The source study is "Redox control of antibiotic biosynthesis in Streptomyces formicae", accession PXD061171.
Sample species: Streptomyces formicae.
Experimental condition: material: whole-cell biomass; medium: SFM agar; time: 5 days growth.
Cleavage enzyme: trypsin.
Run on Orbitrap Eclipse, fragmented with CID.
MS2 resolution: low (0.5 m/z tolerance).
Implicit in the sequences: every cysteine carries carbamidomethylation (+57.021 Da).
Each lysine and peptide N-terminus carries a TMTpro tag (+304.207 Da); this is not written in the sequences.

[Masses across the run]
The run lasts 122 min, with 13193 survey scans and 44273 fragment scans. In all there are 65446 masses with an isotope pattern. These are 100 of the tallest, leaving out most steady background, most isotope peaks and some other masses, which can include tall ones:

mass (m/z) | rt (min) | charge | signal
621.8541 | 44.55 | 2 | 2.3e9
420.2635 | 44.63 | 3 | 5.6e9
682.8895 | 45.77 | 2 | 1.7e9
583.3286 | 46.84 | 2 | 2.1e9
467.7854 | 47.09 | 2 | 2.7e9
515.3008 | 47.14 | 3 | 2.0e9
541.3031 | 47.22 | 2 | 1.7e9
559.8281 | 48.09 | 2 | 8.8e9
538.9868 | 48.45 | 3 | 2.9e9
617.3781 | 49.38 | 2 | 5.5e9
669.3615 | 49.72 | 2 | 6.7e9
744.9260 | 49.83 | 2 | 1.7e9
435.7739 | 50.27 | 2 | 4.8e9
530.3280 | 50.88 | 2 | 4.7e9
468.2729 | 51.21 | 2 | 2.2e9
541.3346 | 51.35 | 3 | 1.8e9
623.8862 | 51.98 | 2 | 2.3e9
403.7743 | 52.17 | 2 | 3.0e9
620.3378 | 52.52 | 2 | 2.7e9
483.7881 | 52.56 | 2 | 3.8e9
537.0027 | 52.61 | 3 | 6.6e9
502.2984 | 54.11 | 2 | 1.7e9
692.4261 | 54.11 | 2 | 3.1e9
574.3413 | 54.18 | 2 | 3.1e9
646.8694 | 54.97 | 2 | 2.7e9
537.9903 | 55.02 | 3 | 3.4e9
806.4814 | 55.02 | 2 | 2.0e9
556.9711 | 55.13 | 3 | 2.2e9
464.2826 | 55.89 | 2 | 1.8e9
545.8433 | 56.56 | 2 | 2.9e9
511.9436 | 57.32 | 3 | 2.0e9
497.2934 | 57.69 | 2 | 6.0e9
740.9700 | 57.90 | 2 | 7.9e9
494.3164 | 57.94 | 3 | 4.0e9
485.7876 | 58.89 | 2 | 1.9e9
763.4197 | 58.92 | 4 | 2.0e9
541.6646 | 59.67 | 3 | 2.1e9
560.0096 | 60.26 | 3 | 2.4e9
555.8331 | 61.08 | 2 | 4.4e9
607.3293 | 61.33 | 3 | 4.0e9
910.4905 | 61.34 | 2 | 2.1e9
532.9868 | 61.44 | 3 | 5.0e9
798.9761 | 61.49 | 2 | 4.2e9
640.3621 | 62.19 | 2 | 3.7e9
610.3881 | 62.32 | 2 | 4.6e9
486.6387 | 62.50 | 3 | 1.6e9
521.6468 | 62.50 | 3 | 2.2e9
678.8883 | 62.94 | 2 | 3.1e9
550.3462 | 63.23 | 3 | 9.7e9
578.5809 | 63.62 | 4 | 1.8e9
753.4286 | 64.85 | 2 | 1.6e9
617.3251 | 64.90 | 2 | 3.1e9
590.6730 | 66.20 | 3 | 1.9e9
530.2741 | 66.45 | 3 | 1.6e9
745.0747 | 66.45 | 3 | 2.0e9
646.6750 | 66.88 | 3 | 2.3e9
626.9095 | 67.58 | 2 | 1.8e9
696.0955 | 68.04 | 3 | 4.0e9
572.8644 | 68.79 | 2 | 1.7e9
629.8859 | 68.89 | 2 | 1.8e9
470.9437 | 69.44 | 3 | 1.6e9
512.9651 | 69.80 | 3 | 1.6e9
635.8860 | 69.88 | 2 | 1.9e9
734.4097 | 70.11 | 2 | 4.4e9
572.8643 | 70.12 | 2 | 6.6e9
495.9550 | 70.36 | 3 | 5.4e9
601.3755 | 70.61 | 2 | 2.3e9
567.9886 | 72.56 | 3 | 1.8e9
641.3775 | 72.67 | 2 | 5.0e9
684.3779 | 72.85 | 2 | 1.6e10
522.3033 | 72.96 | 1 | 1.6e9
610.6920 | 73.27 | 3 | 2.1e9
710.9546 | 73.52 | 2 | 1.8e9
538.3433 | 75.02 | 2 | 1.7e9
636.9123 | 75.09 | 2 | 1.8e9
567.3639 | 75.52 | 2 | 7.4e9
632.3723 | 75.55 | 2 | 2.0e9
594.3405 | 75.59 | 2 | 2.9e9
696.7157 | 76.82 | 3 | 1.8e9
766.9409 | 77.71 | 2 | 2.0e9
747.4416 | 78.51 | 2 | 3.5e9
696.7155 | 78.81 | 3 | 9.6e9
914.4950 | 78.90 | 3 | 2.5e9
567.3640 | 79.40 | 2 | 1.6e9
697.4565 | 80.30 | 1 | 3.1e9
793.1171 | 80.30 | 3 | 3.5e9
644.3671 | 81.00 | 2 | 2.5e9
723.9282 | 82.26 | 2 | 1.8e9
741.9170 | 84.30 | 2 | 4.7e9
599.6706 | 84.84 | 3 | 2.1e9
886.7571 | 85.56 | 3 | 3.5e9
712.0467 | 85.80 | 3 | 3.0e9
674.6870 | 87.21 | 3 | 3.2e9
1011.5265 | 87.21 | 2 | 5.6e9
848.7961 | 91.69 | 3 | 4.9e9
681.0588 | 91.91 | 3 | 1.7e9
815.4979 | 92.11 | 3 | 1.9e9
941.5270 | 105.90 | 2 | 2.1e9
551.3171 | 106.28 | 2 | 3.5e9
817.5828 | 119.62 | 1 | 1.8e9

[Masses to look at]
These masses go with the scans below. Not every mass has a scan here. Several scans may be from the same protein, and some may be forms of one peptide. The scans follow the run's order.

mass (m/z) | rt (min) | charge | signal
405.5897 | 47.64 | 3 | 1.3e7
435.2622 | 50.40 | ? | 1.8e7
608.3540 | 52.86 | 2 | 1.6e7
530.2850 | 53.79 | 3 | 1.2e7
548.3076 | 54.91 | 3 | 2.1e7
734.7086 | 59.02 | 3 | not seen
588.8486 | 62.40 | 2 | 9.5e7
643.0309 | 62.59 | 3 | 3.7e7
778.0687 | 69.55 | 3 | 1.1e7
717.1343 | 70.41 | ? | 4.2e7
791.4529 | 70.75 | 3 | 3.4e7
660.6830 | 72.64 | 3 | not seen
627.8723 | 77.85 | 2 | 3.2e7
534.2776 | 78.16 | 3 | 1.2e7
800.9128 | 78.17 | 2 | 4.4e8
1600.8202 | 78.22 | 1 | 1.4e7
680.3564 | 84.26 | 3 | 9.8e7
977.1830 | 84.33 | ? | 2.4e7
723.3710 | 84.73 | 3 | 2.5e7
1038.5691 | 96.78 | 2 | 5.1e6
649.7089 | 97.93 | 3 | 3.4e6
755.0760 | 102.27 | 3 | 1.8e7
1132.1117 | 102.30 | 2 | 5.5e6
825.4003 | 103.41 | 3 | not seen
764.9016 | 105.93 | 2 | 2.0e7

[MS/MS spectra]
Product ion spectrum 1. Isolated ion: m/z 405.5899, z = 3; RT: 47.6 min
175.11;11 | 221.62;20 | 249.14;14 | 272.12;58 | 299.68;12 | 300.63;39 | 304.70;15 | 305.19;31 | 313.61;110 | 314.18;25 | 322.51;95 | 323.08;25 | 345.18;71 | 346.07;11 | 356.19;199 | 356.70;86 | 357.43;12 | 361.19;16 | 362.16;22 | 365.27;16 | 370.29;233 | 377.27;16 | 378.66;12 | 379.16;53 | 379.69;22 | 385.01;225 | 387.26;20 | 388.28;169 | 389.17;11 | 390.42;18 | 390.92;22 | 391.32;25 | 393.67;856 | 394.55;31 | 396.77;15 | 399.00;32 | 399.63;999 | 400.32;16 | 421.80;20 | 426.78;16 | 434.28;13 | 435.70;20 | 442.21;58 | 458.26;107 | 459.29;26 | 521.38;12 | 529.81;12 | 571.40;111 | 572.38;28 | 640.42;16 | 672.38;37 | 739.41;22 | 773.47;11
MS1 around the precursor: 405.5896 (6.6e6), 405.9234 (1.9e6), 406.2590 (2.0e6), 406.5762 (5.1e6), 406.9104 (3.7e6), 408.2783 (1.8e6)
Candidate sequences:
#1 HTTLIVAR - 0.99
Identified fragments: y_3 +VAR = 345.18; y_4 +I = 458.26; y_5 +L = 571.40; y_6 +T = 672.38; b_1 +H = 442.21; b_2++ +T = 272.12; b_3++ +T = 322.51; b_4++ +L = 379.16; b_5++ +I = 435.70; b_3-H2O++ = 313.61; b_4-H2O = 739.41; b_4-H2O++ = 370.29; p-H2O+++ = 399.63; y_4 isotope = 459.29; y_5 isotope = 572.38

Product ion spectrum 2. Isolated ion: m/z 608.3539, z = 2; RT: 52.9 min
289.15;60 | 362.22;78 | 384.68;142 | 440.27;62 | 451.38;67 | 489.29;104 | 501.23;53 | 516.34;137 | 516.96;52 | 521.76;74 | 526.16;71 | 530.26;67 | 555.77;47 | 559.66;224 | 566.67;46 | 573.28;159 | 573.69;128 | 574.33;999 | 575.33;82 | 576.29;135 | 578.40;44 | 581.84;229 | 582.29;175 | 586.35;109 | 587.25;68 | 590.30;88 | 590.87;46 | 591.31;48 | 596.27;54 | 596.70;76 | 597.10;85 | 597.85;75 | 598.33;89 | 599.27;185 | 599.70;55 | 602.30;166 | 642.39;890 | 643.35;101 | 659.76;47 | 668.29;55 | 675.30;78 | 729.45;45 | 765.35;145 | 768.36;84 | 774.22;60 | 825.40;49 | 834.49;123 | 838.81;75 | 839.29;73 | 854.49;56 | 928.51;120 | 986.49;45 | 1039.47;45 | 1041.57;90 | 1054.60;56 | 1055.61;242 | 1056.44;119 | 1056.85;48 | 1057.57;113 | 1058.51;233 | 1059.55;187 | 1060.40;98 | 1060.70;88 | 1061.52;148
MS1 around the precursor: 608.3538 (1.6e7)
Candidate sequences:
#1 GPDTPGVLR - 0.90
Identified fragments: y_6 = 642.39; y_8 +PD = 854.49; b_1 +G = 362.22; b_3 +PD = 574.33; b_4 +T = 675.30; b_7 +PGV = 928.51; b_8 +L = 1041.57; p-H2O++ = 599.27; b_3 isotope = 575.33; y_6 isotope = 643.35

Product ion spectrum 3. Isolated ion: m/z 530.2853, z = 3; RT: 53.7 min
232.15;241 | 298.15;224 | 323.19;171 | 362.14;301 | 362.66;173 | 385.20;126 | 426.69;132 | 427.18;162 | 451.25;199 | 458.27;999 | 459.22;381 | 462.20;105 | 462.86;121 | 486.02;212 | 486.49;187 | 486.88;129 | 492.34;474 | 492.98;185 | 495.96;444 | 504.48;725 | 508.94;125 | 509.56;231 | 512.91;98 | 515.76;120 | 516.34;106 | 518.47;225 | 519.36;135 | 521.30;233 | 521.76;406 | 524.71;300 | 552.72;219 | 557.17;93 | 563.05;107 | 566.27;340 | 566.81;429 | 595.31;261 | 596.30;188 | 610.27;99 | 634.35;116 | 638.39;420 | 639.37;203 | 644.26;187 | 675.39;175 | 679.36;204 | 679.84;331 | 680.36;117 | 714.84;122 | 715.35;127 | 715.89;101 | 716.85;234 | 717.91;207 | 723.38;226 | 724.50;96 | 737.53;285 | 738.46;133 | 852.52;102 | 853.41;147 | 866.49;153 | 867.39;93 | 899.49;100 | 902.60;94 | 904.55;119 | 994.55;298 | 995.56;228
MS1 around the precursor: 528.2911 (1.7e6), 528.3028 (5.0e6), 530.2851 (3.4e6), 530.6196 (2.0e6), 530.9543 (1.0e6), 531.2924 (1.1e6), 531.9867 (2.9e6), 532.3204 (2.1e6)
Candidate sequences:
#1 LGYVEGAHPEGR - 0.99
Identified fragments: y_2 +GR = 232.15; y_4 +PE = 458.27; y_5 +H = 595.31; y_5++ = 298.15; y_7 +GA = 723.38; y_7++ = 362.14; y_8++ +E = 427.18; b_3 +LGY = 638.39; b_4 +V = 737.53; b_5 +E = 866.49; b_6++ +G = 462.20; b_7 +A = 994.55; b_8++ +H = 566.81; b_10++ +PE = 679.84; y_4 isotope = 459.22; b_3 isotope = 639.37; y_7 isotope = 724.50; b_4 isotope = 738.46; b_5 isotope = 867.39; b_7 isotope = 995.56

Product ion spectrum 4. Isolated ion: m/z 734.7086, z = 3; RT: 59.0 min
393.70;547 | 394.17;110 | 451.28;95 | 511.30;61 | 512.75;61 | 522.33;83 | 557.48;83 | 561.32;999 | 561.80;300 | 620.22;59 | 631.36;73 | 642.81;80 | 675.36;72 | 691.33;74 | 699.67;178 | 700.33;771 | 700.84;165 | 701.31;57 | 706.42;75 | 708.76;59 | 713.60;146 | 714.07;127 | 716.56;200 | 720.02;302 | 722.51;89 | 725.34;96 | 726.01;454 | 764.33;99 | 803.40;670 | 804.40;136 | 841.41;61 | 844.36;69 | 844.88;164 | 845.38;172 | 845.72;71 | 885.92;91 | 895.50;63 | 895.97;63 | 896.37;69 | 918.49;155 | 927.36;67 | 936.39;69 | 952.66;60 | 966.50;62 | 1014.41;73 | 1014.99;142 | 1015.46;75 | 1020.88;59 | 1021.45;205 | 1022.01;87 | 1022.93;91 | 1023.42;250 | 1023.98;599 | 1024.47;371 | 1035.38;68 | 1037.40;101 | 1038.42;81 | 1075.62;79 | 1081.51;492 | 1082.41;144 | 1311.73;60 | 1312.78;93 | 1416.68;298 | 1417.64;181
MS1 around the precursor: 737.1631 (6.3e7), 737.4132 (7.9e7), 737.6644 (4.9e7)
Candidate sequences:
#1 RLPDGYDYDGATAATVGR - 0.90
Identified fragments: y_7 = 675.36; y_9 +GA = 803.40; y_10 +D = 918.49; y_11 +Y = 1081.51; y_14 +GYD = 1416.68; y_14++ = 708.76; b_4++ = 393.70; b_7++ +GYD = 561.32; b_8++ +Y = 642.81; b_9++ +D = 700.33; b_11++ +GA = 764.33; b_14++ +TAA = 885.92; b_15++ +T = 936.39; b_17++ +VG = 1014.99; b_9-H2O++ = 691.33; b_10-H2O++ = 720.02; b_13-H2O++ = 841.41; b_2-NH3 or y_6-NH3 = 557.48; y_9 isotope = 804.40; y_11 isotope = 1082.41; y_14 isotope = 1417.64

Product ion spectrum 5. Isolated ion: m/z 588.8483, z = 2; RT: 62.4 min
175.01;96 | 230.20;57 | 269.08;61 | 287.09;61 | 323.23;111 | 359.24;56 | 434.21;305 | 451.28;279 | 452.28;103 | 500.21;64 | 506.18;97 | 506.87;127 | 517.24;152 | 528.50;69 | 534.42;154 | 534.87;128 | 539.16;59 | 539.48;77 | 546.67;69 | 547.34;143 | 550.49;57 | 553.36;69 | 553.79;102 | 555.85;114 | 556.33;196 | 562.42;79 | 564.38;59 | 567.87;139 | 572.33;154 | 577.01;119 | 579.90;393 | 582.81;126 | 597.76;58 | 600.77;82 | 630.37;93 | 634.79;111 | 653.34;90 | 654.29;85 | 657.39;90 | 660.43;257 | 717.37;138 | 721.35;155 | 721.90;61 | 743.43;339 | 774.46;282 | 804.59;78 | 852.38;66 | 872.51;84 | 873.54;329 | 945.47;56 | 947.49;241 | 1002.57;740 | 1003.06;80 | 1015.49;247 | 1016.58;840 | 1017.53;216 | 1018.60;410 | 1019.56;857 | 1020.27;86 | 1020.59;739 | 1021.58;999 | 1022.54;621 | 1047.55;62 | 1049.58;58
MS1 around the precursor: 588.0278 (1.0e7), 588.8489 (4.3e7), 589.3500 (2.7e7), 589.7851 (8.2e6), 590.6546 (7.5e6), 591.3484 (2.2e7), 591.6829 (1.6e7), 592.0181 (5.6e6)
Candidate sequences:
#1 ELLGGVER - 0.99
Identified fragments: y_1 +R = 175.01; y_5 = 517.24; y_6 +L = 630.37; y_7 +L = 743.43; b_1 +E = 434.21; b_2 +L = 547.34; b_3 +L = 660.43; b_4 +G = 717.37; b_5 +G = 774.46; b_6 +V = 873.54; b_7 +E = 1002.57; y_2-NH3 = 287.09; y_5-NH3 = 500.21; p-H2O++ = 579.90

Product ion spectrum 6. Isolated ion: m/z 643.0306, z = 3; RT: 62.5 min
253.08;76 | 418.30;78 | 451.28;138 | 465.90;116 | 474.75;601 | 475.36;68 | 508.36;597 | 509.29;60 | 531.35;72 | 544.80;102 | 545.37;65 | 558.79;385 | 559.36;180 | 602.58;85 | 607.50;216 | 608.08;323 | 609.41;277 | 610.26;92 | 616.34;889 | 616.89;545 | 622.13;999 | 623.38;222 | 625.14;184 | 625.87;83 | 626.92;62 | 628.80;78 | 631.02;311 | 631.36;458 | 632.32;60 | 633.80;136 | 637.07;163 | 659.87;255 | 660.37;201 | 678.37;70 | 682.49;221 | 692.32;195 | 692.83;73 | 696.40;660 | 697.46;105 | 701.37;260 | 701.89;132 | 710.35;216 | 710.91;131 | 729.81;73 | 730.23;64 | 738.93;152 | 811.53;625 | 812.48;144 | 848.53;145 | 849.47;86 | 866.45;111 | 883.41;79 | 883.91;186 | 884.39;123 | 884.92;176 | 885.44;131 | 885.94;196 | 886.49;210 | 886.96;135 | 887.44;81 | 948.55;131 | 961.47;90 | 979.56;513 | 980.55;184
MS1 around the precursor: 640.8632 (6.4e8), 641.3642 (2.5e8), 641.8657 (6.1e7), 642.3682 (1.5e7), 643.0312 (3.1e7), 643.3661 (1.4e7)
Candidate sequences:
#1 ITYPSLHDSTGK - 0.99
Identified fragments: y_1 +K = 451.28; y_2 +G = 508.36; y_3 +T = 609.41; y_4 +S = 696.40; y_5 +D = 811.53; y_6 +H = 948.55; y_6++ = 474.75; y_7++ +L = 531.35; b_1 +I = 418.30; b_3 +TY = 682.49; b_5 +PS = 866.45; b_6 +L = 979.56; b_7++ +H = 558.79; b_8++ +D = 616.34; b_9++ +S = 659.87; b_10++ +T = 710.35; b_11++ +G = 738.93; y_4-H2O = 678.37; y_6-H2O++ = 465.90; b_5-H2O = 848.53; b_8-H2O++ = 607.50; b_10-H2O++ = 701.37; b_11-H2O++ = 729.81; p-H2O+++ = 637.07; y_2 isotope = 509.29; y_3 isotope = 610.26; y_4 isotope = 697.46; y_5 isotope = 812.48; b_5-H2O isotope = 849.47; b_6 isotope = 980.55

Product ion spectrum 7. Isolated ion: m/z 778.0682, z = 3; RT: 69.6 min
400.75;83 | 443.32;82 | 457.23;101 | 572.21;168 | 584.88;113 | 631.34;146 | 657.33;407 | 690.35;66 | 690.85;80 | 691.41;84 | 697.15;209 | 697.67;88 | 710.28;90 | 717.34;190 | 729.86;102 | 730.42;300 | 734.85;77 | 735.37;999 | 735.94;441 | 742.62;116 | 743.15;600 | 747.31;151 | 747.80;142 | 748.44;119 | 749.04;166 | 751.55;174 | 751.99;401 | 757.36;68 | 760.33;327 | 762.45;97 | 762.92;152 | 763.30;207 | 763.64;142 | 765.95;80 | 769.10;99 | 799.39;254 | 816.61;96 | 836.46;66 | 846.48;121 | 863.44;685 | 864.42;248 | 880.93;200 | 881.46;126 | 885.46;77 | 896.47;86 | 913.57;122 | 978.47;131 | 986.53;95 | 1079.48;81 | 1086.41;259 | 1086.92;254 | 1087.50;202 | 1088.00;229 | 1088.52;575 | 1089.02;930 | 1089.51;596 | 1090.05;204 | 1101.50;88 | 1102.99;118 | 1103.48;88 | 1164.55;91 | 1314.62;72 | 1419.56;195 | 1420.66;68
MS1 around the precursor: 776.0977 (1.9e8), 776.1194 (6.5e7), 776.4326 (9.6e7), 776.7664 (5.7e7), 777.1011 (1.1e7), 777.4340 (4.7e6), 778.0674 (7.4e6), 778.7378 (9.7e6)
Candidate sequences:
#1 RPQNLPGTWDQYPNWR - 0.99
Identified fragments: y_4 = 572.21; y_5 +Y = 735.37; y_6 +Q = 863.44; y_7 +D = 978.47; y_8 +W = 1164.55; y_11 +PGT = 1419.56; y_11++ = 710.28; b_4++ = 400.75; b_5 +L = 913.57; b_8++ +PGT = 584.88; b_11++ +WDQ = 799.39; b_12++ +Y = 880.93; b_14++ +PN = 986.53; b_15++ +W = 1079.48; y_5-H2O = 717.34; b_5-NH3 = 896.47; a_5 = 885.46; y_3-H2O or b_5++ = 457.23; y_6 isotope = 864.42; y_11 isotope = 1420.66

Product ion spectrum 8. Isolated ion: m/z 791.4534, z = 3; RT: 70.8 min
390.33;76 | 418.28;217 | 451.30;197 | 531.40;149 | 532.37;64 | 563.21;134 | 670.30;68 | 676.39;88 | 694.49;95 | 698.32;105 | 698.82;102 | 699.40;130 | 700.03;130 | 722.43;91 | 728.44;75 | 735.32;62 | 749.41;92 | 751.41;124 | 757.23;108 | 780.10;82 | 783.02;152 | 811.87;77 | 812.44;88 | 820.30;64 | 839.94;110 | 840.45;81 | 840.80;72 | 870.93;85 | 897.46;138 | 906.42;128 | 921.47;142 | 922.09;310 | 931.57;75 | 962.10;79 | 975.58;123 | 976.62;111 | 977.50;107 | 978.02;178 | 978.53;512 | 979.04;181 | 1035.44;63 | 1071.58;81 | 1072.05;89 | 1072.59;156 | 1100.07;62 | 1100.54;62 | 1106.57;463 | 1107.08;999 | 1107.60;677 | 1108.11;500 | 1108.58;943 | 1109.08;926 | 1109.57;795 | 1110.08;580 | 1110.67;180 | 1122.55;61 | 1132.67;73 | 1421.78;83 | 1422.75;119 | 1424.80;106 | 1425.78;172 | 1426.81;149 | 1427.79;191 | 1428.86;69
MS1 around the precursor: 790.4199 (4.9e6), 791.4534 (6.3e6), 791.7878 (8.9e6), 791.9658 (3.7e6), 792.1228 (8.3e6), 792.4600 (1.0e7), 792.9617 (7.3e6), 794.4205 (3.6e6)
Candidate sequences:
#1 IIYGPEYTRPENLAK - 0.90
Identified fragments: y_1 +K = 451.30; y_4 +NLA = 749.41; y_6 +PE = 975.58; y_9++ +YTR = 698.32; y_12++ +GPE = 839.94; y_13++ +Y = 921.47; y_14++ +I = 978.53; b_1 +I = 418.28; b_2 +I = 531.40; b_3 +Y = 694.49; b_4 +G = 751.41; b_9++ = 699.40; b_11++ +PE = 812.44; b_3-H2O = 676.39; b_7-H2O = 1122.55; a_1 = 390.33; b_2 isotope = 532.37

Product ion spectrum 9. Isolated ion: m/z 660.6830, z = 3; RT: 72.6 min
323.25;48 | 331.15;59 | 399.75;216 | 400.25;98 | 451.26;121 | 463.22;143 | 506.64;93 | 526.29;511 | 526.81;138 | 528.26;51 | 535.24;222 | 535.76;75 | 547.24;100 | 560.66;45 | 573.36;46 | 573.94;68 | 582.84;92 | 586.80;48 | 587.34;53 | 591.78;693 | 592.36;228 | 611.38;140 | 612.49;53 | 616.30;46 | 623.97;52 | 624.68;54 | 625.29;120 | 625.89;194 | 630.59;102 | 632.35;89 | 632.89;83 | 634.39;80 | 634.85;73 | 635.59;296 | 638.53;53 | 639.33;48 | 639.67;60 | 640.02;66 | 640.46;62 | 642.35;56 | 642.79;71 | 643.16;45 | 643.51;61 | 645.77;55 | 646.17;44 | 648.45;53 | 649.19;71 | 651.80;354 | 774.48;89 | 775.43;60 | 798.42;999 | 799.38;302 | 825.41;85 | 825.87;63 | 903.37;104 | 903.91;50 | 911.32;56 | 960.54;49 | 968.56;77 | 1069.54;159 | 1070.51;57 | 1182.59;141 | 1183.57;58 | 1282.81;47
Candidate sequences:
#1 FAESDASGLPEQIGVR - 0.90
Identified fragments: y_3 +GVR = 331.15; y_7 = 798.42; y_7++ = 399.75; y_9 +GL = 968.56; y_10++ +S = 528.26; b_6++ = 463.22; b_8 +SG = 1069.54; b_8++ = 535.24; b_9 +L = 1182.59; b_9++ = 591.78; b_10++ +P = 640.46; b_13++ +EQI = 825.41; b_15++ +GV = 903.37; b_3-H2O = 634.39; b_8-H2O++ = 526.29; b_9-H2O++ = 582.84; y_7 isotope = 799.38; b_8 isotope = 1070.51; b_9 isotope = 1183.57

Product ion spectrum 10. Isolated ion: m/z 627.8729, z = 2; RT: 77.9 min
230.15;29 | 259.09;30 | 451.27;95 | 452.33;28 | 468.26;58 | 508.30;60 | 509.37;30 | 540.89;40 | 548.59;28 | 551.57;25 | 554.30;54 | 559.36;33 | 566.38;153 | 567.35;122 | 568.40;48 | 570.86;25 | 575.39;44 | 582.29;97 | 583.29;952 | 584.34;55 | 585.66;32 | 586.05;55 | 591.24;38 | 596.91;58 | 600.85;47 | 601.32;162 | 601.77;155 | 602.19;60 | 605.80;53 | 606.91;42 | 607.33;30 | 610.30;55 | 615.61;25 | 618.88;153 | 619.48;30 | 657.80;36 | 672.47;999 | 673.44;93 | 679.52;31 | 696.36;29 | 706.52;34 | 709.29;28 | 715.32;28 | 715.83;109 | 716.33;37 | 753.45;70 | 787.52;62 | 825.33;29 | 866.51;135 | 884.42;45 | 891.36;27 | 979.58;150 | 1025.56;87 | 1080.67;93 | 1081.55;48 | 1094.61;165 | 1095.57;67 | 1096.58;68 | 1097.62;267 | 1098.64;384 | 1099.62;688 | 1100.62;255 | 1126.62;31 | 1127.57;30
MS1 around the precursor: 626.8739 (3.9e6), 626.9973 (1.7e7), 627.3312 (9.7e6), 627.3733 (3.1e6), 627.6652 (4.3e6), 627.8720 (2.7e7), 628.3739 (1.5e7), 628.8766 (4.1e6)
Candidate sequences:
#1 YDLGLLTR - 0.99
Identified fragments: y_5 = 559.36; y_6 +L = 672.47; y_7 +D = 787.52; b_1 +Y = 468.26; b_2 +D = 583.29; b_3 +L = 696.36; b_4 +G = 753.45; b_5 +L = 866.51; b_6 +L = 979.58; b_7 +T = 1080.67; y_2-NH3 = 259.09; p-H2O++ = 618.88; b_2 isotope = 584.34; y_6 isotope = 673.44; b_7 isotope = 1081.55

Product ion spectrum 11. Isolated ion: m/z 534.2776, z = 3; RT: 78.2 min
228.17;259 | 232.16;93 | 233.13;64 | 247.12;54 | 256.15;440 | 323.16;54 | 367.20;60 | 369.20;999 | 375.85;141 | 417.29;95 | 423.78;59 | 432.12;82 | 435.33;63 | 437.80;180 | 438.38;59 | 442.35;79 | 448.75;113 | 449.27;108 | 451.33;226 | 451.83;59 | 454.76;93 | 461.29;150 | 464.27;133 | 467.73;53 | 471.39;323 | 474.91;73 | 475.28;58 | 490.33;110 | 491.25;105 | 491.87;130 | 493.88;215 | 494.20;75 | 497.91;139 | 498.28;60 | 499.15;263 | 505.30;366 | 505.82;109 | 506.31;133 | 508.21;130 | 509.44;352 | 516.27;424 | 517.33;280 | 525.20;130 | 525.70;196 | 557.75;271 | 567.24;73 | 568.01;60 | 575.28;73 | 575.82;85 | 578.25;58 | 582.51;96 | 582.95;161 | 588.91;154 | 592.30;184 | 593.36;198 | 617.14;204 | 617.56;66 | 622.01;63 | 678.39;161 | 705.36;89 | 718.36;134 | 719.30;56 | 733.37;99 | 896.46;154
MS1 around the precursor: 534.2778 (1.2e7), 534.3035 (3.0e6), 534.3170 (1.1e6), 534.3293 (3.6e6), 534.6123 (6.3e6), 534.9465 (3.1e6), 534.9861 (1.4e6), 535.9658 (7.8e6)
Candidate sequences:
#1 ALDEYIQPYQG - 0.85
Identified fragments: y_3 +YQG = 367.20; y_4 +P = 464.27; y_5 +Q = 592.30; y_6 +I = 705.36; b_4 = 733.37; b_5 +Y = 896.46; b_5++ = 448.75; b_6++ +I = 505.30; y_5-NH3 = 575.28; b_2-H2O = 471.39; a_2 = 461.29

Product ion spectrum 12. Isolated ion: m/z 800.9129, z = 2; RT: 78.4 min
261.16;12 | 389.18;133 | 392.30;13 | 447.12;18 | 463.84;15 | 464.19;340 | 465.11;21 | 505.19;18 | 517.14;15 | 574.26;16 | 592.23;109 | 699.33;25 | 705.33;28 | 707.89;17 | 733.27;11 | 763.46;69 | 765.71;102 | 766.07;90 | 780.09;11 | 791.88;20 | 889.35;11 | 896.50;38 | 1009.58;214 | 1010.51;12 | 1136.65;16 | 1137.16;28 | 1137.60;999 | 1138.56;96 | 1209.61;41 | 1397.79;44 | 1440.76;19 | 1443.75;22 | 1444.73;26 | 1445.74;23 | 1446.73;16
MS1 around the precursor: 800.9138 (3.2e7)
Same neutral mass as scan 11, at another charge and at about the same time. Shared peaks include scan 11's b_5, y_4 and y_5.
Candidate sequences:
#1 ALDEYIQPYQG - 0.99
Identified fragments: y_4 = 464.19; y_5 +Q = 592.23; b_5 = 896.50; b_6 +I = 1009.58; b_7 +Q = 1137.60; b_9 +PY = 1397.79; y_4 isotope = 465.11; b_6 isotope = 1010.51; b_7 isotope = 1138.56

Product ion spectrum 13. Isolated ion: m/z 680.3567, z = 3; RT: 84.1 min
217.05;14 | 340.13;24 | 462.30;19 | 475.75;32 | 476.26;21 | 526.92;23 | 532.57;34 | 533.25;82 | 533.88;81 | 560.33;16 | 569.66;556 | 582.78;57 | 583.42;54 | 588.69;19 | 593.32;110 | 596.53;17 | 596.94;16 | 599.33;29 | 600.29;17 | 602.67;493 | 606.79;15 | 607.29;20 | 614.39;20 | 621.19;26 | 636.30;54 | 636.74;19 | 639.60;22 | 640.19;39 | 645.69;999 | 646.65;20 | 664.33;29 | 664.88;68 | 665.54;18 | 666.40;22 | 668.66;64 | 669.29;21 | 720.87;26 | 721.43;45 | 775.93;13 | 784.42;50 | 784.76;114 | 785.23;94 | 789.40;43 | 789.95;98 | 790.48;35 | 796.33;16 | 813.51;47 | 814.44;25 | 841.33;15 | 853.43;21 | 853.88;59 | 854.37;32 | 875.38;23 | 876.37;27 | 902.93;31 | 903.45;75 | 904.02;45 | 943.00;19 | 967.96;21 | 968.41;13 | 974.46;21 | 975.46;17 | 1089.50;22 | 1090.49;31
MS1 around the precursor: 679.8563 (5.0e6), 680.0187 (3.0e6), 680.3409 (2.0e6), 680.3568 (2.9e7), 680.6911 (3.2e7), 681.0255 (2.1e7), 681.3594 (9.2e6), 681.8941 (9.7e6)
Candidate sequences:
#1 LFTFHDVYIHQVES - 0.90
Identified fragments: y_5 = 599.33; y_7 +YI = 875.38; y_8 +V = 974.46; y_9 +D = 1089.50; b_3 +LFT = 666.40; b_4 +F = 813.51; b_6++ +HD = 533.25; b_7++ +V = 582.78; b_8++ +Y = 664.33; b_9++ +I = 720.87; b_10++ +H = 789.40; b_11++ +Q = 853.43; b_11+++ = 569.66; b_12++ +V = 902.93; b_12+++ = 602.67; b_13+++ +E = 645.69; b_4 isotope = 814.44

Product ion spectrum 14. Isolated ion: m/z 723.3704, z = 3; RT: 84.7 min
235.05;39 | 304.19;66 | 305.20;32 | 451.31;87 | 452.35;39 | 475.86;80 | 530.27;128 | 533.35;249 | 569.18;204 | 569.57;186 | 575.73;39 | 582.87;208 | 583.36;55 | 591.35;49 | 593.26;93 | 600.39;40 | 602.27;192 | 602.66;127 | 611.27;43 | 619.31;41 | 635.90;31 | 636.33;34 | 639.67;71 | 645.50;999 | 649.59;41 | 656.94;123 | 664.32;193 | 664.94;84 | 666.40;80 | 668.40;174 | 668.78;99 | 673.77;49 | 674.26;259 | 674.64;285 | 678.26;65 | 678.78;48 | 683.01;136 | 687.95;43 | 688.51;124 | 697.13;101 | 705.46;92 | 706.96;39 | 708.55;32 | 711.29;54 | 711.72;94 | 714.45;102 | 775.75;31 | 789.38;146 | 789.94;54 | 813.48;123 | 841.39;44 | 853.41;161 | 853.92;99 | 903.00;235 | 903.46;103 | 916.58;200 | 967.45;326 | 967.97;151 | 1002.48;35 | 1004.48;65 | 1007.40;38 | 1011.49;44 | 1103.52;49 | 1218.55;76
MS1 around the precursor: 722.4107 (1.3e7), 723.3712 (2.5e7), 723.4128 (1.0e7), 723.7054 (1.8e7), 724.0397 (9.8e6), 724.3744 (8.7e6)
Relative to scan 13, this peptide measures about 129.04 Da heavier. The peaks in common include that scan's b_7++, b_8++, b_10++, b_11++, b_11+++, b_12++, b_12+++ and b_13+++. Shifted by that mass: scan 13's y_7 to 1004.48 (y_8 here), y_8 to 1103.52 (y_9 here), y_9 to 1218.55 (y_10 here).
Candidate sequences:
#1 LFTFHDVYIHQVESE - 0.99
Identified fragments: y_2 +SE = 235.05; y_5 +QVE = 591.35; y_7 +IH = 841.39; y_8 +Y = 1004.48; y_9 +V = 1103.52; y_10 +D = 1218.55; y_11++ +H = 678.26; b_3 +LFT = 666.40; b_4 +F = 813.48; b_5++ +H = 475.86; b_6++ +D = 533.35; b_7++ +V = 582.87; b_8++ +Y = 664.32; b_10++ +IH = 789.38; b_11++ +Q = 853.41; b_11+++ = 569.57; b_12++ +V = 903.00; b_12+++ = 602.66; b_13++ +E = 967.45; b_13+++ = 645.50; b_14+++ +S = 674.64; y_6-NH3 = 711.29

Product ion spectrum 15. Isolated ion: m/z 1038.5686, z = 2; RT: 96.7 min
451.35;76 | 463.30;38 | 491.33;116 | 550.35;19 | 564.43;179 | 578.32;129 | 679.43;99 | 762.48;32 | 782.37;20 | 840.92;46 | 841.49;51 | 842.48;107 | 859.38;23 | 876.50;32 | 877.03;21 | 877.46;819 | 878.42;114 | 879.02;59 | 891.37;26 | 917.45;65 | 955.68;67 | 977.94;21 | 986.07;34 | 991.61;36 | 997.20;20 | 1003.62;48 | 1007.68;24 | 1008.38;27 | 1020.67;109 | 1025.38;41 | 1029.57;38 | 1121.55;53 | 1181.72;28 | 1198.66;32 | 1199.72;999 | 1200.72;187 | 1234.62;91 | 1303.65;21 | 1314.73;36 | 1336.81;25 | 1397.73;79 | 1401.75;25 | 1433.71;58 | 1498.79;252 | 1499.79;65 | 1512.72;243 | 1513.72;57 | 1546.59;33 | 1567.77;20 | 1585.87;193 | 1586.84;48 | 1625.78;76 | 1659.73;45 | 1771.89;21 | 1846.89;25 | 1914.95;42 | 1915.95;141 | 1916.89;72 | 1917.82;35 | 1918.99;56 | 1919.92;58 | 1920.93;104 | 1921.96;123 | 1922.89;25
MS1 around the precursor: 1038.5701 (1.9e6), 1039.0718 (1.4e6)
Candidate sequences:
#1 WSPSDPFLYDLK - 0.99
Identified fragments: y_1 +K = 451.35; y_2 +L = 564.43; y_3 +D = 679.43; y_4 +Y = 842.48; y_5 +L = 955.68; y_7 +PF = 1199.72; y_8 +D = 1314.73; y_9 +S = 1401.75; y_10 +P = 1498.79; y_11 +S = 1585.87; b_1 +W = 491.33; b_2 +S = 578.32; b_4 +PS = 762.48; b_5 +D = 877.46; b_7 +PF = 1121.55; b_8 +L = 1234.62; b_9 +Y = 1397.73; b_10 +D = 1512.72; b_11 +L = 1625.78; y_7-H2O = 1181.72; y_11-H2O = 1567.77; b_5-H2O = 859.38; a_1 = 463.30; a_2 = 550.35; p-H2O++ = 1029.57; b_5 isotope = 878.42; y_7 isotope = 1200.72; y_10 isotope = 1499.79; b_10 isotope = 1513.72; y_11 isotope = 1586.84

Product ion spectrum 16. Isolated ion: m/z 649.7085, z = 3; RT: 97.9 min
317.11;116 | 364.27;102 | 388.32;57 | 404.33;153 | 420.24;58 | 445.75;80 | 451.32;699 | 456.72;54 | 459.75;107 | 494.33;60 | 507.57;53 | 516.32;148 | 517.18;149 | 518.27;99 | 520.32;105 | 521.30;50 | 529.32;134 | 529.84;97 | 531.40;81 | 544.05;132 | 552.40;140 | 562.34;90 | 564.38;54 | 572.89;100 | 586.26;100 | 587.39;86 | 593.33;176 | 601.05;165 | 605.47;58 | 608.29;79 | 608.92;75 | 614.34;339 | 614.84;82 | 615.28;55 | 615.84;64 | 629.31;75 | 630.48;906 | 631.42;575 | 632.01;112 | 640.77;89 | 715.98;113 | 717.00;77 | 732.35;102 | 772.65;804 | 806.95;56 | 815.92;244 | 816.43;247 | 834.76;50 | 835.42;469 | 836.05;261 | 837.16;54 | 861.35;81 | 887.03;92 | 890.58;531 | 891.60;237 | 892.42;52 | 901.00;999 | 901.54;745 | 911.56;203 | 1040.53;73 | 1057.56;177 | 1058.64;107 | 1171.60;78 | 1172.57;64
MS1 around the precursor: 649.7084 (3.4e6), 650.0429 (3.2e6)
Candidate sequences:
#1 ILVPYPVESQLSGIQ - 0.90
Identified fragments: y_3 +GIQ = 317.11; y_4 +S = 404.33; y_5 +L = 517.18; y_7 +SQ = 732.35; y_8 +E = 861.35; y_10 +PV = 1057.56; b_2 +IL = 531.40; b_3 +V = 630.48; b_5 +PY = 890.58; b_7++ +PV = 544.05; b_8++ +E = 608.29; b_10++ +SQ = 715.98; b_11++ +L = 772.65; b_12++ +S = 816.43; b_14++ +GI = 901.00; y_10-NH3 = 1040.53; b_12-H2O++ = 806.95; b_13-H2O++ = 835.42; b_5 isotope = 891.60; y_10 isotope = 1058.64

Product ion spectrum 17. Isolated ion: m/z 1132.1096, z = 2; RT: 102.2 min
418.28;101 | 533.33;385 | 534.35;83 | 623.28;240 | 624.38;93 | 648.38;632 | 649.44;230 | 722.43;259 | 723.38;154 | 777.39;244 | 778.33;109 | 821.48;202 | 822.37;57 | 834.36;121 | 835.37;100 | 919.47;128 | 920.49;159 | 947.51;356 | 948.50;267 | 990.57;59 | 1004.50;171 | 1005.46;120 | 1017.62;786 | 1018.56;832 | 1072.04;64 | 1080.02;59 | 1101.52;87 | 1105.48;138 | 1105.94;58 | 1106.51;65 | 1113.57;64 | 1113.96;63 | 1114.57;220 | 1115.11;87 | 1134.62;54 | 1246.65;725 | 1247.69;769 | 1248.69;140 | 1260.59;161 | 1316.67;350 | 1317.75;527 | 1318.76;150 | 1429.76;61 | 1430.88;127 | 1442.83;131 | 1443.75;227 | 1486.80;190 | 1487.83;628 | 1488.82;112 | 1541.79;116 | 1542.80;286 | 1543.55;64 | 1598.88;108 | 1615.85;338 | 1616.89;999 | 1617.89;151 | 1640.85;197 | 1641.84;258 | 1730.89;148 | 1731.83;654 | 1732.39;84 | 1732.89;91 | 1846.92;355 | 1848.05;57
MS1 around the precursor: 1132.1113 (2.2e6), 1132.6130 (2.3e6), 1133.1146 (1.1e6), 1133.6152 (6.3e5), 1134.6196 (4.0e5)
Candidate sequences:
#1 LDDEGLGELPVVVGYLDR - 0.99
Identified fragments: y_5 = 623.28; y_6 +V = 722.43; y_7 +V = 821.48; y_8 +V = 920.49; y_9 +P = 1017.62; y_12 +GEL = 1316.67; y_13 +L = 1429.76; y_14 +G = 1486.80; y_15 +E = 1615.85; y_16 +D = 1730.89; b_1 +L = 418.28; b_2 +D = 533.33; b_3 +D = 648.38; b_4 +E = 777.39; b_5 +G = 834.36; b_6 +L = 947.51; b_7 +G = 1004.50; b_9 +EL = 1246.65; b_11 +PV = 1442.83; b_12 +V = 1541.79; b_13 +V = 1640.85; y_10-NH3 = 1113.57; y_15-NH3 = 1598.88; a_6 = 919.47; a_8 = 1105.48; b_2 isotope = 534.35; y_5 isotope = 624.38; b_3 isotope = 649.44; y_6 isotope = 723.38; b_4 isotope = 778.33; y_7 isotope = 822.37; b_6 isotope = 948.50; b_7 isotope = 1005.46

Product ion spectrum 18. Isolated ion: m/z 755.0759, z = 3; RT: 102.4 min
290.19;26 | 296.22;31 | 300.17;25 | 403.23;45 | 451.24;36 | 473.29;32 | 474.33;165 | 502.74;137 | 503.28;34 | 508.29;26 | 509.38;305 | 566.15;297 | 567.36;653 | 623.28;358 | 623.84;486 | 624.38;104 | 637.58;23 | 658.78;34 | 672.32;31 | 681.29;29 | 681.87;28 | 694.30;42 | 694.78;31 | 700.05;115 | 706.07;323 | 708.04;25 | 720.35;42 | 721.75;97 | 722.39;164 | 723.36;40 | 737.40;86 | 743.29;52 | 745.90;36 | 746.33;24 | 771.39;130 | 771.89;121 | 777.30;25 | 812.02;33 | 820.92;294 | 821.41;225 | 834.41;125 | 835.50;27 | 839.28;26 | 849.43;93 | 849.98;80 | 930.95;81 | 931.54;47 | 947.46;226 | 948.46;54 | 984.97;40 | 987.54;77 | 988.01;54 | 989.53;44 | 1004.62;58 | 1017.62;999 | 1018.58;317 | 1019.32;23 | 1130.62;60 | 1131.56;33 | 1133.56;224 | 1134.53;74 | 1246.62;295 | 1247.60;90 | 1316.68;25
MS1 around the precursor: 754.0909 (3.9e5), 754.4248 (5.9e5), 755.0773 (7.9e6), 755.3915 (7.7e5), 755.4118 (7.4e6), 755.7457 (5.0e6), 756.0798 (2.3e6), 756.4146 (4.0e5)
Same neutral mass as scan 17, in a different charge state and at about the same time. Shared peaks include that scan's b_6, b_7, b_9, y_5, y_6, y_7, y_9 and y_12.
Candidate sequences:
#1 LDDEGLGELPVVVGYLDR - 0.99
Identified fragments: y_2 +DR = 290.19; y_3 +L = 403.23; y_5 +GY = 623.28; y_6 +V = 722.39; y_7 +V = 821.41; y_9 +PV = 1017.62; y_9++ = 509.38; y_10 +L = 1130.62; y_12 +GE = 1316.68; y_12++ = 658.78; b_4 = 777.30; b_5 +G = 834.41; b_6 +L = 947.46; b_6++ = 474.33; b_7 +G = 1004.62; b_7++ = 502.74; b_8 +E = 1133.56; b_8++ = 567.36; b_9 +L = 1246.62; b_9++ = 623.84; b_10++ +P = 672.32; b_11++ +V = 721.75; b_12++ +V = 771.39; b_13++ +V = 820.92; b_14++ +G = 849.43; b_15++ +Y = 930.95; b_13-H2O++ = 812.02; y_4 or y_10++ = 566.15; y_6 isotope = 723.36; b_5 isotope = 835.50; b_6 isotope = 948.46; y_9 isotope = 1018.58; y_10 isotope = 1131.56; b_8 isotope = 1134.53; b_9 isotope = 1247.60

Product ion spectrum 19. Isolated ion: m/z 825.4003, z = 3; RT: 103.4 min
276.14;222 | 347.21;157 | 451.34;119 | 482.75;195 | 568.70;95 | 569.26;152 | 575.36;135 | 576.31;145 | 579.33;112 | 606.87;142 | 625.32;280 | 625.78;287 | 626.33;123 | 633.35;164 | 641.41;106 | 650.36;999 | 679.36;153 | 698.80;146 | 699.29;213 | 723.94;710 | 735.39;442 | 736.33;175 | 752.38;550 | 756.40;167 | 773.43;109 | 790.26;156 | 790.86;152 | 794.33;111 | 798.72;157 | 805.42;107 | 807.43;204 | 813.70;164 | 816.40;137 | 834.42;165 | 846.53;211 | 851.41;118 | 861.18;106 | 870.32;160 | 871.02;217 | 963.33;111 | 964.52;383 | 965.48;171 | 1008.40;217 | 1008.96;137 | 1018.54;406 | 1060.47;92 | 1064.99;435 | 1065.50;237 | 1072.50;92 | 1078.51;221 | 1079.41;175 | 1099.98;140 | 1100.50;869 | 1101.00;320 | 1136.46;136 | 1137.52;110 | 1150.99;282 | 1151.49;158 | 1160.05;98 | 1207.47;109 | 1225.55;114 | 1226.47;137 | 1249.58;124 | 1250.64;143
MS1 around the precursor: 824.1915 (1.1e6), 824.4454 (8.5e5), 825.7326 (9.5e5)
Candidate sequences:
#1 VM[Oxidation]GADGIGDLFDEVCDLATR - 0.99
Identified fragments: y_2 +TR = 276.14; y_3 +A = 347.21; y_5 +DL = 575.36; y_6 +C = 735.39; y_7 +V = 834.42; y_8 +E = 963.33; y_9 +D = 1078.51; y_10 +F = 1225.55; b_4 = 679.36; b_5 +D = 794.33; b_6 +G = 851.41; b_7 +I = 964.52; b_9 +GD = 1136.46; b_10 +L = 1249.58; b_10++ = 625.32; b_11++ +F = 698.80; b_17++ = 1064.99; b_18++ +A = 1100.50; y_7-H2O = 816.40; y_9-H2O = 1060.47; y_6 isotope = 736.33; b_7 isotope = 965.48; y_9 isotope = 1079.41; b_9 isotope = 1137.52

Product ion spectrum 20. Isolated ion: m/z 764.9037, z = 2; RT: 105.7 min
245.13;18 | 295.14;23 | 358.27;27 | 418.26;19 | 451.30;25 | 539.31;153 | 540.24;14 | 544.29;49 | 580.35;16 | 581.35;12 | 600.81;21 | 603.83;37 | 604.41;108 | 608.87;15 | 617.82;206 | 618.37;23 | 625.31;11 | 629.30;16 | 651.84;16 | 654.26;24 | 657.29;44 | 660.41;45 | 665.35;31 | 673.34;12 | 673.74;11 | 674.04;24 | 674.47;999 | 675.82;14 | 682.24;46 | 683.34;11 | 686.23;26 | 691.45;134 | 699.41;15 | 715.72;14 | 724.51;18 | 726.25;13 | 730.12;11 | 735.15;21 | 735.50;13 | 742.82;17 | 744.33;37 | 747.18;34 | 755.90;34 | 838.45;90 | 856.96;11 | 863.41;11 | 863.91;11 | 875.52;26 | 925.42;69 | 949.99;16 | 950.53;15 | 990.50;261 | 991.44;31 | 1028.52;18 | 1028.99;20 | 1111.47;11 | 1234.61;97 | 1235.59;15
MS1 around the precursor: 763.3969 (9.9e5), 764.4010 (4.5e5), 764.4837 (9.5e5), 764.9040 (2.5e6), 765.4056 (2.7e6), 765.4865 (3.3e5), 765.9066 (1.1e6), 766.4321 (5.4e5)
Candidate sequences:
#1 LWSPSDPFLY - 0.99
Identified fragments: y_2 +LY = 295.14; y_4 +PF = 539.31; y_5 +D = 654.26; y_7 +PS = 838.45; y_8 +S = 925.42; b_2 +LW = 604.41; b_3 +S = 691.45; b_5 +PS = 875.52; b_6 +D = 990.50; b_8 +PF = 1234.61; b_3-NH3 or b_9++ = 674.47; p-H2O++ = 755.90; y_4 isotope = 540.24; b_6 isotope = 991.44; b_8 isotope = 1235.59

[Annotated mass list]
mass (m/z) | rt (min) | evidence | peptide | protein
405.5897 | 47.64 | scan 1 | HTTLIVAR | Polyketide cyclase (A0A291QJJ2)
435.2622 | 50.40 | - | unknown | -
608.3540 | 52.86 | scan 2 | GPDTPGVLR | Serine/threonine protein phosphatase (A0A291QI31)
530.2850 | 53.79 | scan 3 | LGYVEGAHPEGR | Serine/threonine protein phosphatase (A0A291QI31)
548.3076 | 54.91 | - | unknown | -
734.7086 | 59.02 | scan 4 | RLPDGYDYDGATAATVGR | Beta-galactosidase (A0A291QLF4)
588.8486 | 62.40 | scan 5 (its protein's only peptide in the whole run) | ELLGGVER | Aminoglycoside phosphotransferase domain-containing protein (A0A291QIM6) (rests on one peptide)
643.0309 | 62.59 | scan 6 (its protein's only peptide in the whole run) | ITYPSLHDSTGK | Thiol:disulfide oxidoreductase related to ResA (A0A291QDN1) (rests on one peptide)
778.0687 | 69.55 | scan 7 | RPQNLPGTWDQYPNWR | 4-alpha-glucanotransferase (A0A291Q8G0)
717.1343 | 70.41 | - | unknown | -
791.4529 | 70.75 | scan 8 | IIYGPEYTRPENLAK | Serine/threonine protein phosphatase (A0A291QI31)
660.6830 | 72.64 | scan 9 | FAESDASGLPEQIGVR | Polyketide cyclase (A0A291QJJ2)
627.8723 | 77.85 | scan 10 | YDLGLLTR | 4-alpha-glucanotransferase (A0A291Q8G0)
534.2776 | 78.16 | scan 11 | ALDEYIQPYQG | Polyketide cyclase (A0A291QJJ2)
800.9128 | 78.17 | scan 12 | ALDEYIQPYQG | Polyketide cyclase (A0A291QJJ2)
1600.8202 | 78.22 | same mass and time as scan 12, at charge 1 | ALDEYIQPYQG | Polyketide cyclase (A0A291QJJ2)
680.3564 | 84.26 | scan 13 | LFTFHDVYIHQVES | Polyketide cyclase (A0A291QJJ2)
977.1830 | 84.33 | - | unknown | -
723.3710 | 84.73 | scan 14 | LFTFHDVYIHQVESE | Polyketide cyclase (A0A291QJJ2)
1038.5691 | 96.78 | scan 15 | WSPSDPFLYDLK | Beta-galactosidase (A0A291QLF4)
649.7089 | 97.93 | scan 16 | ILVPYPVESQLSGIQ | Beta-galactosidase (A0A291QLF4)
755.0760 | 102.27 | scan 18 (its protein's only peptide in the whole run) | LDDEGLGELPVVVGYLDR | nadE (rests on one peptide)
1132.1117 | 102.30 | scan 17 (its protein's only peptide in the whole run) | LDDEGLGELPVVVGYLDR | nadE (rests on one peptide)
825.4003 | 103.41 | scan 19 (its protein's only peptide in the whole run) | VM[Oxidation]GADGIGDLFDEVCDLATR | Desferrioxamine E biosynthesis protein DesA, Siderophore biosynthesis L-2,4-diaminobutyrate decarboxylase (A0A291Q8B0) (rests on one peptide)
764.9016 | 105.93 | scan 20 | LWSPSDPFLY | Beta-galactosidase (A0A291QLF4)

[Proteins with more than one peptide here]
- Scans 1, 9, 11, 12, 13 and 14: 5 peptides of Polyketide cyclase (KY5_6658, A0A291QJJ2). These scans cover residues 2-9, 22-37, 41-55 and 77-87 of its 113 residues.
- Scans 2, 3 and 8: 3 peptides of Serine/threonine protein phosphatase (KY5_6116, A0A291QI31). These scans cover residues 218-229, 241-249 and 785-799 of its 854 residues.
- Scans 4, 15, 16 and 20: 4 peptides of Beta-galactosidase (KY5_7374, A0A291QLF4). These scans cover residues 188-205, 361-375 and 555-567 of its 875 residues.
- Scans 7 and 10: 2 peptides of 4-alpha-glucanotransferase (KY5_2788c, A0A291Q8G0). These scans cover residues 573-580 and 644-659 of its 712 residues.